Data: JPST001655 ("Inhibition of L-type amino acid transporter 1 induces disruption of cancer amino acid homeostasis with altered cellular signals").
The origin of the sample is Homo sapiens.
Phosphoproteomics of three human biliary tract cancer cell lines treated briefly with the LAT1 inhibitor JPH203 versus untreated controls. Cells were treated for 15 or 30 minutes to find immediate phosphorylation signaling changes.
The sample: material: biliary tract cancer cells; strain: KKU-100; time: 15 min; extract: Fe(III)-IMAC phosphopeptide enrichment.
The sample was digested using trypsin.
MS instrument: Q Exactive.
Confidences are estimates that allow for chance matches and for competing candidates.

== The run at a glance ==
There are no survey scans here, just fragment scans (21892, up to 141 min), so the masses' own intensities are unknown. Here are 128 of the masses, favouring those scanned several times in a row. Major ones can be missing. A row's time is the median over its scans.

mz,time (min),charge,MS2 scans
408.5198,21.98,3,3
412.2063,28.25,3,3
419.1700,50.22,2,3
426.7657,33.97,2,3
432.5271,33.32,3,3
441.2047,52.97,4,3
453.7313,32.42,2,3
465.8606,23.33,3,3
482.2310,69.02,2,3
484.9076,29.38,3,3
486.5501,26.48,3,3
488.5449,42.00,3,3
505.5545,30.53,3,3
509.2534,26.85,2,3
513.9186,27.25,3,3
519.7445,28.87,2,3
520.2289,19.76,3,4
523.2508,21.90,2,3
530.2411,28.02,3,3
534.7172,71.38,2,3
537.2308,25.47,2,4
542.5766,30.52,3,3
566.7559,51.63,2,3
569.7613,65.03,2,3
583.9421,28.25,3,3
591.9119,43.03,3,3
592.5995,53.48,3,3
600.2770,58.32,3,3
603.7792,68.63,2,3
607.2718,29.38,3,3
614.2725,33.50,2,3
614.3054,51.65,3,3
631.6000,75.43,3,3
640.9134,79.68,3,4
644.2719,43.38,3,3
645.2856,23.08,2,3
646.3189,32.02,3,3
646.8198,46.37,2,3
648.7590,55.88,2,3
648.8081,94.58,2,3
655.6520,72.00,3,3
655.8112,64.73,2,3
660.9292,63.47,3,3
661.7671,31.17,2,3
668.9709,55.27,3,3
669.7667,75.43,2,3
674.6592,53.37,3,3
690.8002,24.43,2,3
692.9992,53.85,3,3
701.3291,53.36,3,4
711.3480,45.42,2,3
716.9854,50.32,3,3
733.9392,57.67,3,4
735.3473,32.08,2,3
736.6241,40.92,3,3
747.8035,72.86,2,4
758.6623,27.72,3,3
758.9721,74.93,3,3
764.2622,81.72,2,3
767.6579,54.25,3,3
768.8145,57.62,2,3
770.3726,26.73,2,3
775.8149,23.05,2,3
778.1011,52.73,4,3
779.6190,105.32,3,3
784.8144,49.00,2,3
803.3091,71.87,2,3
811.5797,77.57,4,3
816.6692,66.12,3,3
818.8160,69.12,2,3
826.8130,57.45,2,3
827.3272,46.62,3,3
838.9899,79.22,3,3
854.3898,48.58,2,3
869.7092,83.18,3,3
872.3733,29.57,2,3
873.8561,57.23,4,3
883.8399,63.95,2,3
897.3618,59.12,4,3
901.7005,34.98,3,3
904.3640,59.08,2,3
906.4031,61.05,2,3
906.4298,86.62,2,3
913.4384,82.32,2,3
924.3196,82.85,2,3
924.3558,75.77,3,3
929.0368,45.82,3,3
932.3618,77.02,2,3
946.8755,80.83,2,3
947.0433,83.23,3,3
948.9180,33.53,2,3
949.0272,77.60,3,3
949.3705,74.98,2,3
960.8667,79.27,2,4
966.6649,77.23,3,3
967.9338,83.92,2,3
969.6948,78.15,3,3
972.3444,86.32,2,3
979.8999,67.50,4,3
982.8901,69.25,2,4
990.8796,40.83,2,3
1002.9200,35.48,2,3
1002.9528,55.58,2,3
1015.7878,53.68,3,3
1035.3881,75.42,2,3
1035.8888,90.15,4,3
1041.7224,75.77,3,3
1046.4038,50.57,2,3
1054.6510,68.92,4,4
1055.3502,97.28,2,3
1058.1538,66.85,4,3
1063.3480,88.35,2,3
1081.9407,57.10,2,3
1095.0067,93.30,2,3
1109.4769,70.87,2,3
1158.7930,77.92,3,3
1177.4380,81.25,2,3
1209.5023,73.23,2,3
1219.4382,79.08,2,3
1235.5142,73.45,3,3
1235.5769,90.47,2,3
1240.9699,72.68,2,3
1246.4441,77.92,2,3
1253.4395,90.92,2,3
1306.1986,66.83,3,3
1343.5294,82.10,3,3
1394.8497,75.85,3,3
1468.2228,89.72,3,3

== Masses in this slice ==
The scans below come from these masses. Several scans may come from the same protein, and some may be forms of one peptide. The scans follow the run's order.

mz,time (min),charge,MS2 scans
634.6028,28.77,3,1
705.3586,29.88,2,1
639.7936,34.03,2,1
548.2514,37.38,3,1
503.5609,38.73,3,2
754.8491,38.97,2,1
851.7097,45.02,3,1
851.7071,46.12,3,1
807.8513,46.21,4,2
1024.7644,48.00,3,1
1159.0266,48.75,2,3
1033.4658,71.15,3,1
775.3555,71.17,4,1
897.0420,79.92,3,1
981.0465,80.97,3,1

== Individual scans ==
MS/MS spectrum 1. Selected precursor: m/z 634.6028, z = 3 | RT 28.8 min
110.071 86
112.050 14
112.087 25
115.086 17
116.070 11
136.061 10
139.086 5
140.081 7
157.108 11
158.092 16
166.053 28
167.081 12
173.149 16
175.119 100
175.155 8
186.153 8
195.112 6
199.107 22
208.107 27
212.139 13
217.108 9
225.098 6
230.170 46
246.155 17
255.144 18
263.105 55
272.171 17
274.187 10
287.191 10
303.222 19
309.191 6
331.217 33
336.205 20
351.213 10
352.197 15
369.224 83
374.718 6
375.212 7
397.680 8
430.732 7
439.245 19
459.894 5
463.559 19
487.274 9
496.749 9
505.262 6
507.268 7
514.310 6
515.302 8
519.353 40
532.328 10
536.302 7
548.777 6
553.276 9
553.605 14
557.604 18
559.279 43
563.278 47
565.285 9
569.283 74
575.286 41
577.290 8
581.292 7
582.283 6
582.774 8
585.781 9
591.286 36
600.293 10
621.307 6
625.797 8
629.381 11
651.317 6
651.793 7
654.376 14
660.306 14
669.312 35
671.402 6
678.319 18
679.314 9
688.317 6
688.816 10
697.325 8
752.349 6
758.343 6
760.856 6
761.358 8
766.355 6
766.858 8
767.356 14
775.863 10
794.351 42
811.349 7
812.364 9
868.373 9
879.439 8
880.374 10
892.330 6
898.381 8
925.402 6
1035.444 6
First choice: (tmt)-TPSRHS(ph)C(cam)SGSS(ph)PPR (likely, 75%); (tmt)-TPSRHSC(cam)S(ph)GSS(ph)PPR (unlikely, 5%); (tmt)-TPSRHS(ph)C(cam)SGS(ph)SPPR (unlikely, 5%); (tmt)-TPSRHS(ph)C(cam)S(ph)GSSPPR (unlikely, 5%)
The fragments leave the site open.
Peaks accounted for, taking the likeliest candidate:
mz,ion
175.119,y1
272.171,y2
369.224,y3
331.217,b1
515.302,b3
671.402,b4
336.205,b4++
157.108,y1-H2O
158.092,y1-NH3
255.144,y2-NH3
351.213,y3-H2O
352.197,y3-NH3
654.376,b4-NH3
439.245,b6-H3PO4++
591.286,b9-H3PO4++
303.222,a1
110.071,imm. H
112.087,imm. R-NH3
230.170,tag ion

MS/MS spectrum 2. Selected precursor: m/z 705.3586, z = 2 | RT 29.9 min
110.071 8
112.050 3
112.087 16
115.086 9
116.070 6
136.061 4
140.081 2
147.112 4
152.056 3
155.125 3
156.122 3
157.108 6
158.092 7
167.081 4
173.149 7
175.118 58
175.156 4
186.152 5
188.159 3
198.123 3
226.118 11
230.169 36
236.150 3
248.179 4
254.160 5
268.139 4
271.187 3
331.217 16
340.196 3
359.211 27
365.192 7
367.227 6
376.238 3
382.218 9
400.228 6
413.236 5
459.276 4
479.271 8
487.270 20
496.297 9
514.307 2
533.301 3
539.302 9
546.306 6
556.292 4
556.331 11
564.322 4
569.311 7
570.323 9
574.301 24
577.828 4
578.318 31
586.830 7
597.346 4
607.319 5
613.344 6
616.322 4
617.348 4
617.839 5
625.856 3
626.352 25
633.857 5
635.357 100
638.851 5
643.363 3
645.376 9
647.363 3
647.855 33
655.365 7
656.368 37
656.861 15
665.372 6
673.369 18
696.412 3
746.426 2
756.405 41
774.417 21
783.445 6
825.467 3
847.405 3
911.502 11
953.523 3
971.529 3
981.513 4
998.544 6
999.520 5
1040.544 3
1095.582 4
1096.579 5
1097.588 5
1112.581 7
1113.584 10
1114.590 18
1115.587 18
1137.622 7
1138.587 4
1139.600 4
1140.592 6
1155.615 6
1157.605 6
First choice: (tmt)-EQSVT(ph)PQRR (confident, 99%)
Peaks accounted for:
mz,ion
175.118,y1
331.217,y2
459.276,y3
556.331,y4
359.211,b1
487.270,b2
574.301,b3
673.369,b4
157.108,y1-H2O
158.092,y1-NH3
539.302,y4-NH3
825.467,y7-H3PO4
413.236,y7-H3PO4++
953.523,y8-H3PO4
556.292,b3-H2O
655.365,b4-H2O
756.405,b5-H3PO4
981.513,b7-H3PO4
1137.622,b8-H3PO4
569.311,b8-H3PO4++
546.306,a3
645.376,a4
656.368,precursor-H3PO4++
382.218,int. PQR
112.087,imm. R-NH3
230.169,tag ion

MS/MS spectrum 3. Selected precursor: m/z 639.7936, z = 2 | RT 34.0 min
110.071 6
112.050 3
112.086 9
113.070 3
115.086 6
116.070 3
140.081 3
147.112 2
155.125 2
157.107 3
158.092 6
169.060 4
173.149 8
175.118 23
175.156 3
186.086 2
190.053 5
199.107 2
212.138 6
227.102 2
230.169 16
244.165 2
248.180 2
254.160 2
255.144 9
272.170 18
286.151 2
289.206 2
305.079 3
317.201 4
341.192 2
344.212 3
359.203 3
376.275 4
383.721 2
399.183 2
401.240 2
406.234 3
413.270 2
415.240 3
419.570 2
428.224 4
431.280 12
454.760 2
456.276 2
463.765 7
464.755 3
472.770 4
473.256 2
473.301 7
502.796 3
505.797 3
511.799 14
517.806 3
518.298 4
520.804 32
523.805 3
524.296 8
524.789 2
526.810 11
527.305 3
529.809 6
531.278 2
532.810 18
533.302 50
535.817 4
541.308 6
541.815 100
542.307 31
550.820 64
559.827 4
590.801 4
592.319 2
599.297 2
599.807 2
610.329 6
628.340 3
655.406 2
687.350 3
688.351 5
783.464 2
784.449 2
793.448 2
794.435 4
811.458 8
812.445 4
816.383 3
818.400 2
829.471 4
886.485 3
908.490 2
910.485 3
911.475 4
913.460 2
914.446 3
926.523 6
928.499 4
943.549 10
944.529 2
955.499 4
First choice: (tmt)-SRS(ph)LSS(ph)PR (possible, 60%); (tmt)-SRS(ph)LS(ph)SPR (unlikely, 25%); anything else (unlikely, 15%)
The fragments leave the site open.
Peaks accounted for, taking the likeliest candidate:
mz,ion
175.118,y1
272.170,y2
317.201,b1
473.301,b2
157.107,y1-H2O
158.092,y1-NH3
254.160,y2-H2O
255.144,y2-NH3
341.192,y3-H3PO4
428.224,y4-H3PO4
541.308,y5-H3PO4
456.276,b2-NH3
655.406,b4-H3PO4
289.206,a1
590.801,precursor-H3PO4++
112.086,imm. R-NH3
230.169,tag ion

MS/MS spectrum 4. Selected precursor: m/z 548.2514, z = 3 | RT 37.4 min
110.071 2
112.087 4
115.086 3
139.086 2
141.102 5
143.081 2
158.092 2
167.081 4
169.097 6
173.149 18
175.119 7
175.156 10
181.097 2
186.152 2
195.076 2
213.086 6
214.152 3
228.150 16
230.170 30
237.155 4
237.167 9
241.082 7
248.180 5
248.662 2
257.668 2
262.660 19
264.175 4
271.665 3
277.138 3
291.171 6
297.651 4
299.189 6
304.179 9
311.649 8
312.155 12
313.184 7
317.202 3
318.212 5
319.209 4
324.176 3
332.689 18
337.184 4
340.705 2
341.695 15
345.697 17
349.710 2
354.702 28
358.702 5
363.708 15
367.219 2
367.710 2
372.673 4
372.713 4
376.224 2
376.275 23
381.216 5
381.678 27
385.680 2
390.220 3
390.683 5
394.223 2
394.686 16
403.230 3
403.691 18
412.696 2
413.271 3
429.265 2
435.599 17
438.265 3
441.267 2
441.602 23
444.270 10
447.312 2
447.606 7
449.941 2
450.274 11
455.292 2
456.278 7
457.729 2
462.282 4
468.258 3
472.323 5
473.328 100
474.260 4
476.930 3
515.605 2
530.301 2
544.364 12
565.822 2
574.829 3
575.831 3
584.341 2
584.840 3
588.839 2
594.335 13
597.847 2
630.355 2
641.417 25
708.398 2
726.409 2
First choice: (tmt)-S(ph)RS(ph)TT(ph)PAPK(tmt) (possible, 40%); (tmt)-SRS(ph)T(ph)T(ph)PAPK(tmt) (unlikely, 35%); (tmt)-S(ph)RS(ph)T(ph)TPAPK(tmt) (unlikely, 15%); (tmt)-S(ph)RST(ph)T(ph)PAPK(tmt) (unlikely, 10%)
The fragments leave the site open.
Peaks accounted for, taking the likeliest candidate:
mz,ion
376.275,y1
473.328,y2
237.167,y2++
544.364,y3
641.417,y4
277.138,b2++
264.175,y3-NH3++
455.292,b2-H3PO4
228.150,b2-H3PO4++
311.649,b3-H3PO4++
112.087,imm. R-NH3
230.170,tag ion

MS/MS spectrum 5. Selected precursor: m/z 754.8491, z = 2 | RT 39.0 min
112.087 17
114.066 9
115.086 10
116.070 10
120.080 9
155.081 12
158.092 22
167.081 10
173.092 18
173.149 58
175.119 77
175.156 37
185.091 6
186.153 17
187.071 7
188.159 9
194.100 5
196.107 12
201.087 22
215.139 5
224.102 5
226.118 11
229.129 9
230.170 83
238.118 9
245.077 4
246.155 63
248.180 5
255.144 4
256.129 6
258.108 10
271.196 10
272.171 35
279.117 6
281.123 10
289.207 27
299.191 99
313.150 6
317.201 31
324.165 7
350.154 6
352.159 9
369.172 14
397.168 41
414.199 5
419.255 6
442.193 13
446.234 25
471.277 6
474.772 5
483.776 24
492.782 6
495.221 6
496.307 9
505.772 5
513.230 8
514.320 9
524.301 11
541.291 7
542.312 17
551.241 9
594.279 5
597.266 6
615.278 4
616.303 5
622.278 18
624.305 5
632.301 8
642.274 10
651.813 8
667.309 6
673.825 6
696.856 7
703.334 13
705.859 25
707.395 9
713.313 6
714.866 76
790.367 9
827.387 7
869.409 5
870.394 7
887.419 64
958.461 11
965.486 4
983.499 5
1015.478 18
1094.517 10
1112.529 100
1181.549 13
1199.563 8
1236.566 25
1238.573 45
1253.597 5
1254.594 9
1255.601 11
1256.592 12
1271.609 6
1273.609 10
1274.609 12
First choice: (tmt)-S(ph)PGAPSAGEAEAR (confident, 99%)
Peaks accounted for:
mz,ion
175.119,y1
246.155,y2
446.234,y4
632.301,y6
703.334,y7
790.367,y8
887.419,y9
958.461,y10
1015.478,y11
1112.529,y12
397.168,b1
551.241,b3
622.278,b4
158.092,y1-NH3
229.129,y2-NH3
615.278,y6-NH3
869.409,y9-H2O
870.394,y9-NH3
1094.517,y12-H2O
524.301,b4-H3PO4
965.486,b9-H3PO4
369.172,a1
594.279,a4
705.859,precursor-H3PO4++
226.118,int. PGA
238.118,int. APS-H2O
256.129,int. APS
258.108,int. AGE
313.150,int. GAPS
442.193,int. PSAGE
513.230,int. PSAGEA
112.087,imm. R-NH3
230.170,tag ion

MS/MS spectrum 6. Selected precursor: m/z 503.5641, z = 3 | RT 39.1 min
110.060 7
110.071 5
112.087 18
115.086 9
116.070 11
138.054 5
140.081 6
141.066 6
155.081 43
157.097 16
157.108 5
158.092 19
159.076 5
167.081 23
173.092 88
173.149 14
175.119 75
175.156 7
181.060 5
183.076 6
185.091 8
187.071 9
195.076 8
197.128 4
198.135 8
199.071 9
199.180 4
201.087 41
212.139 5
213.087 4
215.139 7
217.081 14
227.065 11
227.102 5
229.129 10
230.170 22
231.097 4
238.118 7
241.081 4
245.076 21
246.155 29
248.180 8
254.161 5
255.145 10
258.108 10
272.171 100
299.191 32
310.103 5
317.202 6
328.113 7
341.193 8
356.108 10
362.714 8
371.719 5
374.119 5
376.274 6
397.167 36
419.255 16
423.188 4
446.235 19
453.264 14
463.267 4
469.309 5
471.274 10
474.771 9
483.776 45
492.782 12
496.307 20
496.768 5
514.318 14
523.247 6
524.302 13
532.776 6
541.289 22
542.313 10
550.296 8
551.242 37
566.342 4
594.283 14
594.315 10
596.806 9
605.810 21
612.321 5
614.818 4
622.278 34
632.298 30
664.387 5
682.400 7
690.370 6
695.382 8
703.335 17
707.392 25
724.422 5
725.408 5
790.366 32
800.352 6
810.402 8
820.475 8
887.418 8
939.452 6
The same neutral mass as scan 5, at another charge and at about the same time. Shared peaks include that scan's b4, y1, y2, y4, y6, y7, y8 and y9.
First choice: (tmt)-S(ph)PGAPSAGEAEAR (probable, 90%)
Peaks accounted for:
mz,ion
175.119,y1
246.155,y2
446.235,y4
632.298,y6
703.335,y7
790.366,y8
887.418,y9
397.167,b1
551.242,b3
622.278,b4
157.108,y1-H2O
158.092,y1-NH3
229.129,y2-NH3
453.264,b3-H3PO4
524.302,b4-H3PO4
523.247,a3
594.283,a4
258.108,int. AGE
112.087,imm. R-NH3
230.170,tag ion

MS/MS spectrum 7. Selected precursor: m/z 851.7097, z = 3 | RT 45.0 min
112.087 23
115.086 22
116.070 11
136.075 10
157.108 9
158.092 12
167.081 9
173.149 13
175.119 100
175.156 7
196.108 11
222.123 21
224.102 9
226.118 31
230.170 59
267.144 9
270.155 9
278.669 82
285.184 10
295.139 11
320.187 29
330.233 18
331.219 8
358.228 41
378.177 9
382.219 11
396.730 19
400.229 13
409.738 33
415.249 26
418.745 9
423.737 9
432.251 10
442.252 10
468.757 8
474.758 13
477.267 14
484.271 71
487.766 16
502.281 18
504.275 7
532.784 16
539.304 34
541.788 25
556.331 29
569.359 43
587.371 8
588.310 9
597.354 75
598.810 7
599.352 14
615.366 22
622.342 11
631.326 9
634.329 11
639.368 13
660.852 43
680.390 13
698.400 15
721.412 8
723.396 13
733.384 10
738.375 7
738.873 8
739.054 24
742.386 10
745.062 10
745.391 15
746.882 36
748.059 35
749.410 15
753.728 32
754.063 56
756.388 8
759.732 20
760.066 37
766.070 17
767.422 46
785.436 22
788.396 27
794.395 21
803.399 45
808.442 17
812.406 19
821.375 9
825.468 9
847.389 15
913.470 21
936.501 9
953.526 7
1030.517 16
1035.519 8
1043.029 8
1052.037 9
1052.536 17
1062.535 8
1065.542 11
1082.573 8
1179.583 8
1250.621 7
Against scan 2, the neutral mass is about 1143.40 Da heavier. The peaks in common include scan 2's y1, y2 and y4.
First choice: (tmt)-QGSIT(ph)S(ph)PQANEQSVT(ph)PQRR (probable, 95%)
Peaks accounted for:
mz,ion
175.119,y1
331.219,y2
556.331,y4
278.669,y4++
358.228,b1
415.249,b2
502.281,b3
615.366,b4
157.108,y1-H2O
158.092,y1-NH3
442.252,y3-NH3
539.304,y4-NH3
270.155,y4-NH3++
639.368,y5-H3PO4
320.187,y5-H3PO4++
825.468,y7-H3PO4
953.526,y8-H3PO4
477.267,y8-H3PO4++
1082.573,y9-H3PO4
541.788,y9-H3PO4++
598.810,y10-H3PO4++
634.329,y11-H3PO4++
746.882,y13-H3PO4++
484.271,b3-H2O
597.354,b4-H2O
698.400,b5-H3PO4
330.233,a1
587.371,a4
382.219,int. PQR
112.087,imm. R-NH3
230.170,tag ion

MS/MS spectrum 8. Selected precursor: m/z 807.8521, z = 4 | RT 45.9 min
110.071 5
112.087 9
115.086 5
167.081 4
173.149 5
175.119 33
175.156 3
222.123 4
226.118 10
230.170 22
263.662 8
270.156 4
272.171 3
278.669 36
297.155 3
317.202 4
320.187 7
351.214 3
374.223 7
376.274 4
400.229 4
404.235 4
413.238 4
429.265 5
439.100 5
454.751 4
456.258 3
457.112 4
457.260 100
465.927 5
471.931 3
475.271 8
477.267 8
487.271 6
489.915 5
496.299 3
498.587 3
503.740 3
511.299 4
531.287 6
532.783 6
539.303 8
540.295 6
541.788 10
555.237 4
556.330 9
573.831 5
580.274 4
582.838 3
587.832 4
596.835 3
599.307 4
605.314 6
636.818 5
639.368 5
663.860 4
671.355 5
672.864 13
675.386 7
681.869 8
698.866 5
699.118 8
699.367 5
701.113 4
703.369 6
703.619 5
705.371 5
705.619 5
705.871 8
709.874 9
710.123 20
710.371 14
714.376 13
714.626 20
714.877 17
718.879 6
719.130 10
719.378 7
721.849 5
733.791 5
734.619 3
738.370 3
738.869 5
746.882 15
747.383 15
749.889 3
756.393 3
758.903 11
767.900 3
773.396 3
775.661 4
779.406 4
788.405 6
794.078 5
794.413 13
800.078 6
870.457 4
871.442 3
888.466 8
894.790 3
Compared with scan 7, the neutral mass is about 675.27 Da heavier. Recurring here: that scan's y1, y4 and y4++.
First choice: (tmt)-SGT(ph)PPRQGS(ph)ITS(ph)PQANEQSVT(ph)PQRR (likely, 65%); (tmt)-SGT(ph)PPRQGSIT(ph)S(ph)PQANEQSVT(ph)PQRR (unlikely, 25%)
The fragments leave the site open.
Peaks accounted for, taking the likeliest candidate:
mz,ion
175.119,y1
556.330,y4
278.669,y4++
317.202,b1
374.223,b2
555.237,b3
539.303,y4-NH3
270.156,y4-NH3++
639.368,y5-H3PO4
320.187,y5-H3PO4++
413.238,y7-H3PO4++
477.267,y8-H3PO4++
541.788,y9-H3PO4++
746.882,y13-H3PO4++
457.260,b3-H3PO4
404.235,b6-H3PO4++
580.274,b9-H3PO4++
636.818,b10-H3PO4++
297.155,int. PQA
351.214,int. PPR
112.087,imm. R-NH3
230.170,tag ion
747.383,y13-H3PO4++ isotope

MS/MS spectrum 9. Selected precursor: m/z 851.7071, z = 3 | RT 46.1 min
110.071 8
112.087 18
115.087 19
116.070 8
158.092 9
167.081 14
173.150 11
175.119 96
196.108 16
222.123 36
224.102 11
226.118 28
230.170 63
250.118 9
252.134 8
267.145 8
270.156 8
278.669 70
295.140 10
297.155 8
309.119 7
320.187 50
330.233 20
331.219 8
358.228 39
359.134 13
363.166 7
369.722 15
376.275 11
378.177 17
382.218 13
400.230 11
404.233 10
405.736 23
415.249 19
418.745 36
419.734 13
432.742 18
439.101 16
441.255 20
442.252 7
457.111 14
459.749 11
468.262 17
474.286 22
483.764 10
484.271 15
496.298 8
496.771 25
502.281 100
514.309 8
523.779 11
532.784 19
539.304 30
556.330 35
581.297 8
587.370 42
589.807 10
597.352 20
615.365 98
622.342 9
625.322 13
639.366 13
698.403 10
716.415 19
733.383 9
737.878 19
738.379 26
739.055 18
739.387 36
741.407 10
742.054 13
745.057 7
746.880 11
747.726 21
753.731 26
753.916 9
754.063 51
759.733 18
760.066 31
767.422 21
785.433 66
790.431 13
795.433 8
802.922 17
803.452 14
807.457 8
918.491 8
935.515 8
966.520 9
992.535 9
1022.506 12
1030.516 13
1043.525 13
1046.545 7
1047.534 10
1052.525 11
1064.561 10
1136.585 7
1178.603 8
Same precursor as scan 7. A modification may sit on another residue here, which would move the fragments between the two sites. The peaks in common include scan 7's b1, b2, b3, b4, y1, y2, y4 and y4++.
First choice: (tmt)-QGSITS(ph)PQANEQS(ph)VT(ph)PQRR (likely, 70%); anything else (unlikely, 30%)
Peaks accounted for:
mz,ion
175.119,y1
331.219,y2
556.330,y4
278.669,y4++
358.228,b1
415.249,b2
502.281,b3
615.365,b4
716.415,b5
158.092,y1-NH3
442.252,y3-NH3
539.304,y4-NH3
270.156,y4-NH3++
639.366,y5-H3PO4
320.187,y5-H3PO4++
369.722,y6-H3PO4++
484.271,b3-H2O
597.352,b4-H2O
698.403,b5-H2O
785.433,b6-H3PO4
330.233,a1
474.286,a3
587.370,a4
297.155,int. PQA
382.218,int. PQR
112.087,imm. R-NH3
230.170,tag ion

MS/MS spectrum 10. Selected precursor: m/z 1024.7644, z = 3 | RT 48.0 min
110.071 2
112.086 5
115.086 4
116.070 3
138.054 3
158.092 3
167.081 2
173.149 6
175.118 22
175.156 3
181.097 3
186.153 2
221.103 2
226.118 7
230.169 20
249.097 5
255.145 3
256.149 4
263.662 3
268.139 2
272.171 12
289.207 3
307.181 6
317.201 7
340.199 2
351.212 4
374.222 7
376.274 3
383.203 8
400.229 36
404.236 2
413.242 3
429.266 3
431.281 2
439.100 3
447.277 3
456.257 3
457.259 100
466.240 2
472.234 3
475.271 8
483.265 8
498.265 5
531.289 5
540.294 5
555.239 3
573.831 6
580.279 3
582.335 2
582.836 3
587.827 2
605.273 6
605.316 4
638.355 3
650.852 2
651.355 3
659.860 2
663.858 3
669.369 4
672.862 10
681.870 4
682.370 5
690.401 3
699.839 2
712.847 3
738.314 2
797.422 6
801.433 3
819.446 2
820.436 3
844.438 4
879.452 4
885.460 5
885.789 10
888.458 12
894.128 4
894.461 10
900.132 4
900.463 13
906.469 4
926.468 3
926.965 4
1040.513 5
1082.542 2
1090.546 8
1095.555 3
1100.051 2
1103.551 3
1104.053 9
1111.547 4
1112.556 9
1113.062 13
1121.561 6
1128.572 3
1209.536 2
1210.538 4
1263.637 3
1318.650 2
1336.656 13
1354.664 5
First choice: none found

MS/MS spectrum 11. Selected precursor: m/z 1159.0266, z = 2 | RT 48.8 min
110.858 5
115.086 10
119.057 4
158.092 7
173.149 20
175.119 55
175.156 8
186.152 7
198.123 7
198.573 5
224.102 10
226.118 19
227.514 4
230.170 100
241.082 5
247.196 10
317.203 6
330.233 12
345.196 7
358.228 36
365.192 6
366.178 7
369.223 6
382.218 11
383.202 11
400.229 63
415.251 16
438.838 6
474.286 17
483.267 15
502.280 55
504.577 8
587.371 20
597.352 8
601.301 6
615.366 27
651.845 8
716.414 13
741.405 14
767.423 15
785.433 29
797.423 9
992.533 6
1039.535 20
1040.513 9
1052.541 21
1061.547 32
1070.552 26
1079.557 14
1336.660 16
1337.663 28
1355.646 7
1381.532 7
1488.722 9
Against scan 7, the neutral mass is about 236.07 Da lighter. Shared peaks include that scan's b1, b2, b3, b4 and y1.
First choice: (tmt)-QGSITS(ph)PQANEQSVT(ph)PQR (confident, 98%)
Peaks accounted for:
mz,ion
175.119,y1
400.229,y3
358.228,b1
415.251,b2
502.280,b3
615.366,b4
716.414,b5
158.092,y1-NH3
382.218,y3-H2O
383.202,y3-NH3
483.267,y4-H3PO4
797.423,y7-H3PO4
1040.513,y9-H3PO4
1336.660,y12-H3PO4
597.352,b4-H2O
785.433,b6-H3PO4
330.233,a1
474.286,a3
587.371,a4
198.123,int. PQ-CO
226.118,int. PQ
230.170,tag ion

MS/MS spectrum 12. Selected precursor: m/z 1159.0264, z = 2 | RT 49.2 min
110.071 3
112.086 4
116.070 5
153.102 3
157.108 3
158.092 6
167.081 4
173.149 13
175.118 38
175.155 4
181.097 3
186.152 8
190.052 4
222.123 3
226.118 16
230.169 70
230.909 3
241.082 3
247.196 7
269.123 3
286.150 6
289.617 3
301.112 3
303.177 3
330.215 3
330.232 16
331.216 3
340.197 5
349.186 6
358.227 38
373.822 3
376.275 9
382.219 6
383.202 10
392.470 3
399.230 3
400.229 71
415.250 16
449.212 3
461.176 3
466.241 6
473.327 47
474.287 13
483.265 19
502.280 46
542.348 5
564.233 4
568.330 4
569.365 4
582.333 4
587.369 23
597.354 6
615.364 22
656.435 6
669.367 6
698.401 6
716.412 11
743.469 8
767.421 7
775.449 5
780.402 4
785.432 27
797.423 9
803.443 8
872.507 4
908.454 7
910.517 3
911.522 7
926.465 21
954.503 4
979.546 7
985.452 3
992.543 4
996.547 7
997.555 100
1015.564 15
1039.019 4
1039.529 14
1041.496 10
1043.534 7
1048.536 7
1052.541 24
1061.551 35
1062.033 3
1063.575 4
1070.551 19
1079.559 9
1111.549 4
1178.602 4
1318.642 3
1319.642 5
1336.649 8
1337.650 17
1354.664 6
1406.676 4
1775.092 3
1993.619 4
Same precursor as scan 11. The peaks in common include scan 11's b1, b2, b3, b4, b5, y1 and y3.
First choice: (tmt)-QGSITS(ph)PQANEQSVT(ph)PQR (confident, 98%)
Peaks accounted for:
mz,ion
175.118,y1
303.177,y2
400.229,y3
358.227,b1
415.250,b2
502.280,b3
615.364,b4
716.412,b5
157.108,y1-H2O
158.092,y1-NH3
286.150,y2-NH3
382.219,y3-H2O
383.202,y3-NH3
483.265,y4-H3PO4
582.333,y5-H3PO4
669.367,y6-H3PO4
797.423,y7-H3PO4
926.465,y8-H3PO4
1111.549,y10-H3PO4
1336.649,y12-H3PO4
597.354,b4-H2O
698.401,b5-H2O
785.432,b6-H3PO4
330.232,a1
474.287,a3
587.369,a4
112.086,imm. R-NH3
230.169,tag ion

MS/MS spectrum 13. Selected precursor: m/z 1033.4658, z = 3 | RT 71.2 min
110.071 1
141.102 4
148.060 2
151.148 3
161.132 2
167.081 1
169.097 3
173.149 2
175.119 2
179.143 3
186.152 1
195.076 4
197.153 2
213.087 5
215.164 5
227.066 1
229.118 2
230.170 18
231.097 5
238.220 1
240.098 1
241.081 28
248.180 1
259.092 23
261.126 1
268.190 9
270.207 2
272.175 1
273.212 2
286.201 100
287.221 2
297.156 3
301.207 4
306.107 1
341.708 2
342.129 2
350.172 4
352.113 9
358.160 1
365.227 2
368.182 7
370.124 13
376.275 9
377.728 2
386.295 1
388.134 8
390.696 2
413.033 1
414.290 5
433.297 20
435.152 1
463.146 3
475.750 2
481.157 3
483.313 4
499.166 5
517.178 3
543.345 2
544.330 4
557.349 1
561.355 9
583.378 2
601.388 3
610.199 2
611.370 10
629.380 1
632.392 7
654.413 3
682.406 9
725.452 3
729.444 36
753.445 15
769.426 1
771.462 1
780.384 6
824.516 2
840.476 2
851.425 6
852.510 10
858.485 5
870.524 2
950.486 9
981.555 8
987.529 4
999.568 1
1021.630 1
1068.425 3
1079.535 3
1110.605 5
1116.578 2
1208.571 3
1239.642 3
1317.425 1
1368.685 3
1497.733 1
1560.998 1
First choice: (tmt)-ALS(ph)QAAVEEEEEEEEEEEPAQGK(tmt) (probable, 90%)
Peaks accounted for:
mz,ion
376.275,y1
433.297,y2
561.355,y3
632.392,y4
729.444,y5
365.227,y5++
858.485,y6
987.529,y7
1116.578,y8
301.207,b1
414.290,b2
780.384,b5
851.425,b6
950.486,b7
1079.535,b8
1208.571,b9
543.345,y3-H2O
544.330,y3-NH3
840.476,y6-H2O
483.313,b3-H3PO4
611.370,b4-H3PO4
682.406,b5-H3PO4
753.445,b6-H3PO4
852.510,b7-H3PO4
981.555,b8-H3PO4
1110.605,b9-H3PO4
1239.642,b10-H3PO4
1368.685,b11-H3PO4
1497.733,b12-H3PO4
273.212,a1
386.295,a2
297.156,int. PAQ
358.160,int. VEE
370.124,int. EEE-H2O
388.134,int. EEE
517.178,int. EEEE
230.170,tag ion

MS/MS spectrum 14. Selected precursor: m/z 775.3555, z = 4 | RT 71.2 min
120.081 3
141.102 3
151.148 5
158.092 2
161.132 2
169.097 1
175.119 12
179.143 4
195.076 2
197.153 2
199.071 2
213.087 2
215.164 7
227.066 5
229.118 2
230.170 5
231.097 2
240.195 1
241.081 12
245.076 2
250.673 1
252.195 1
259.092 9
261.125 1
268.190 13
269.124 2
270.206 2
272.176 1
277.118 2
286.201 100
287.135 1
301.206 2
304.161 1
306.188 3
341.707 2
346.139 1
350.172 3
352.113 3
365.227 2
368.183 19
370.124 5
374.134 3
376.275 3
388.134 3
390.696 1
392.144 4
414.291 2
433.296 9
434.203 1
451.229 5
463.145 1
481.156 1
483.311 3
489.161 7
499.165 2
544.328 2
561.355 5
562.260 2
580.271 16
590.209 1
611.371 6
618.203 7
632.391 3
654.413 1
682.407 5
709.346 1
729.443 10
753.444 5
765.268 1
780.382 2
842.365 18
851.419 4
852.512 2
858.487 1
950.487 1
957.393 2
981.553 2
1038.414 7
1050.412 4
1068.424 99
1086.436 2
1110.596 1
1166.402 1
The same neutral mass as scan 13, at another charge and at about the same time. Recurring here: scan 13's b7, y1, y2, y3, y4, y5, y5++ and y6.
First choice: (tmt)-ALS(ph)QAAVEEEEEEEEEEEPAQGK(tmt) (probable, 90%)
Peaks accounted for:
mz,ion
376.275,y1
433.296,y2
561.355,y3
632.391,y4
729.443,y5
365.227,y5++
858.487,y6
301.206,b1
414.291,b2
709.346,b4
780.382,b5
851.419,b6
950.487,b7
544.328,y3-NH3
483.311,b3-H3PO4
611.371,b4-H3PO4
682.407,b5-H3PO4
753.444,b6-H3PO4
852.512,b7-H3PO4
981.553,b8-H3PO4
1110.596,b9-H3PO4
230.170,tag ion

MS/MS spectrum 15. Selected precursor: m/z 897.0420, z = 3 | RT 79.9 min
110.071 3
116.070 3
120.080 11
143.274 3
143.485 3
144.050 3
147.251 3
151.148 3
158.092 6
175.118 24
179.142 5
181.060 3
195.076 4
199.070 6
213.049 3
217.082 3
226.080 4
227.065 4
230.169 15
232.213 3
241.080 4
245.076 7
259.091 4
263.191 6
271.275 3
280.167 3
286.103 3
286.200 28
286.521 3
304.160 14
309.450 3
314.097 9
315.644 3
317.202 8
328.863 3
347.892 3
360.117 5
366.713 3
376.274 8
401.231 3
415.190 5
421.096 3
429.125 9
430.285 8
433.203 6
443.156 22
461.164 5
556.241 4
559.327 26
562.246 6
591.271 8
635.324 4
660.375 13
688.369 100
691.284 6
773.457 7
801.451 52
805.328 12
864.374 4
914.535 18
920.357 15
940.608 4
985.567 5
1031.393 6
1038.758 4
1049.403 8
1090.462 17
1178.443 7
First choice: (tmt)-SIEEILADS(ph)EDEEDNEEEER (confident, 99%)
Peaks accounted for:
mz,ion
175.118,y1
304.160,y2
433.203,y3
562.246,y4
691.284,y5
805.328,y6
920.357,y7
1049.403,y8
1178.443,y9
317.202,b1
430.285,b2
559.327,b3
688.369,b4
801.451,b5
914.535,b6
985.567,b7
158.092,y1-NH3
415.190,y3-H2O
1031.393,y8-H2O
660.375,a4
773.457,a5
864.374,precursor-H3PO4+++
217.082,int. ED-CO
227.065,int. ED-H2O
241.080,int. EE-H2O
245.076,int. ED
259.091,int. EE
230.169,tag ion

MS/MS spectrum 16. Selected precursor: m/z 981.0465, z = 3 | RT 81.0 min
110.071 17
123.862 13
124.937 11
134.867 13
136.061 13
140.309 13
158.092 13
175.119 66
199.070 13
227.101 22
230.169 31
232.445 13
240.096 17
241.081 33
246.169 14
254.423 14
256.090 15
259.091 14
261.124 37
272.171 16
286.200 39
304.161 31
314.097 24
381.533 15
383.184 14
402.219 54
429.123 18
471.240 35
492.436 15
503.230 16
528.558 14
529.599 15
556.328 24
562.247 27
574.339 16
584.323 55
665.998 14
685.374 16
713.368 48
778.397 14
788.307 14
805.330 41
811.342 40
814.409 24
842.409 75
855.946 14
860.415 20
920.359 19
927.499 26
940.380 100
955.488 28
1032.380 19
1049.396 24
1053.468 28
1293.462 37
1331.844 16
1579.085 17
Compared with scan 15, this peptide measures about 252.01 Da heavier. Shared peaks include scan 15's y1, y2, y4, y6, y7 and y8. Moved by the same mass: scan 15's b3 to 811.342 (b5 here), b4 to 940.380 (b6 here), b5 to 1053.468 (b7 here).
First choice: (tmt)-GDS(ph)IEEILADS(ph)EDEEDNEEEER (confident, 99%)
Peaks accounted for:
mz,ion
175.119,y1
304.161,y2
562.247,y4
805.330,y6
920.359,y7
1049.396,y8
1293.462,y10
402.219,b2
811.342,b5
940.380,b6
1053.468,b7
158.092,y1-NH3
788.307,y6-NH3
1032.380,y8-NH3
471.240,b3-H3PO4
584.323,b4-H3PO4
713.368,b5-H3PO4
842.409,b6-H3PO4
955.488,b7-H3PO4
241.081,int. EE-H2O
259.091,int. EE
230.169,tag ion

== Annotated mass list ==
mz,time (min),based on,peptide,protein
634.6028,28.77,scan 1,(tmt)-TPSRHS(ph)C(cam)SGSS(ph)PPR (site uncertain),SRRM2
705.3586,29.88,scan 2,(tmt)-EQSVT(ph)PQRR,SRRM2
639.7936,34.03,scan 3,(tmt)-SRS(ph)LSS(ph)PR (site uncertain),SRRM2
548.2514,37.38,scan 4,(tmt)-S(ph)RS(ph)TT(ph)PAPK(tmt) (site uncertain),SRRM2
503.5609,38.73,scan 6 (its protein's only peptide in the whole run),(tmt)-S(ph)PGAPSAGEAEAR,NHSL1 (or a close relative) (rests on one peptide)
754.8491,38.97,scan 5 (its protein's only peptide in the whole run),(tmt)-S(ph)PGAPSAGEAEAR,NHSL1 (or a close relative) (rests on one peptide)
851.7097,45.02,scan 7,(tmt)-QGSIT(ph)S(ph)PQANEQSVT(ph)PQRR,SRRM2
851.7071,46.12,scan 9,(tmt)-QGSITS(ph)PQANEQS(ph)VT(ph)PQRR (uncertain),"SRRM2, if the peptide is right"
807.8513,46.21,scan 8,(tmt)-SGT(ph)PPRQGS(ph)ITS(ph)PQANEQSVT(ph)PQRR (site uncertain),SRRM2
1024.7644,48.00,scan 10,unknown,-
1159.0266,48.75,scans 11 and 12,(tmt)-QGSITS(ph)PQANEQSVT(ph)PQR,SRRM2
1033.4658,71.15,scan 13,(tmt)-ALS(ph)QAAVEEEEEEEEEEEPAQGK(tmt),RRP12
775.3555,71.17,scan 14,(tmt)-ALS(ph)QAAVEEEEEEEEEEEPAQGK(tmt),RRP12
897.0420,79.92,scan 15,(tmt)-SIEEILADS(ph)EDEEDNEEEER,RRP12
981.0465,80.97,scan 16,(tmt)-GDS(ph)IEEILADS(ph)EDEEDNEEEER,RRP12

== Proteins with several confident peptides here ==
- Scans 1, 2, 3, 4, 7, 8, 11 and 12: 7 peptides of Serine/arginine repetitive matrix protein 2 (SRRM2, Q9UQ35). These scans cover residues 248-256, 759-766, 846-870 and 885-898 of its 2752 residues. Scan 9 may belong here too.
- Scans 13, 14, 15 and 16: 3 peptides of RRP12-like protein (RRP12, Q5JTH9). These scans cover residues 1047-1091 of its 1297 residues.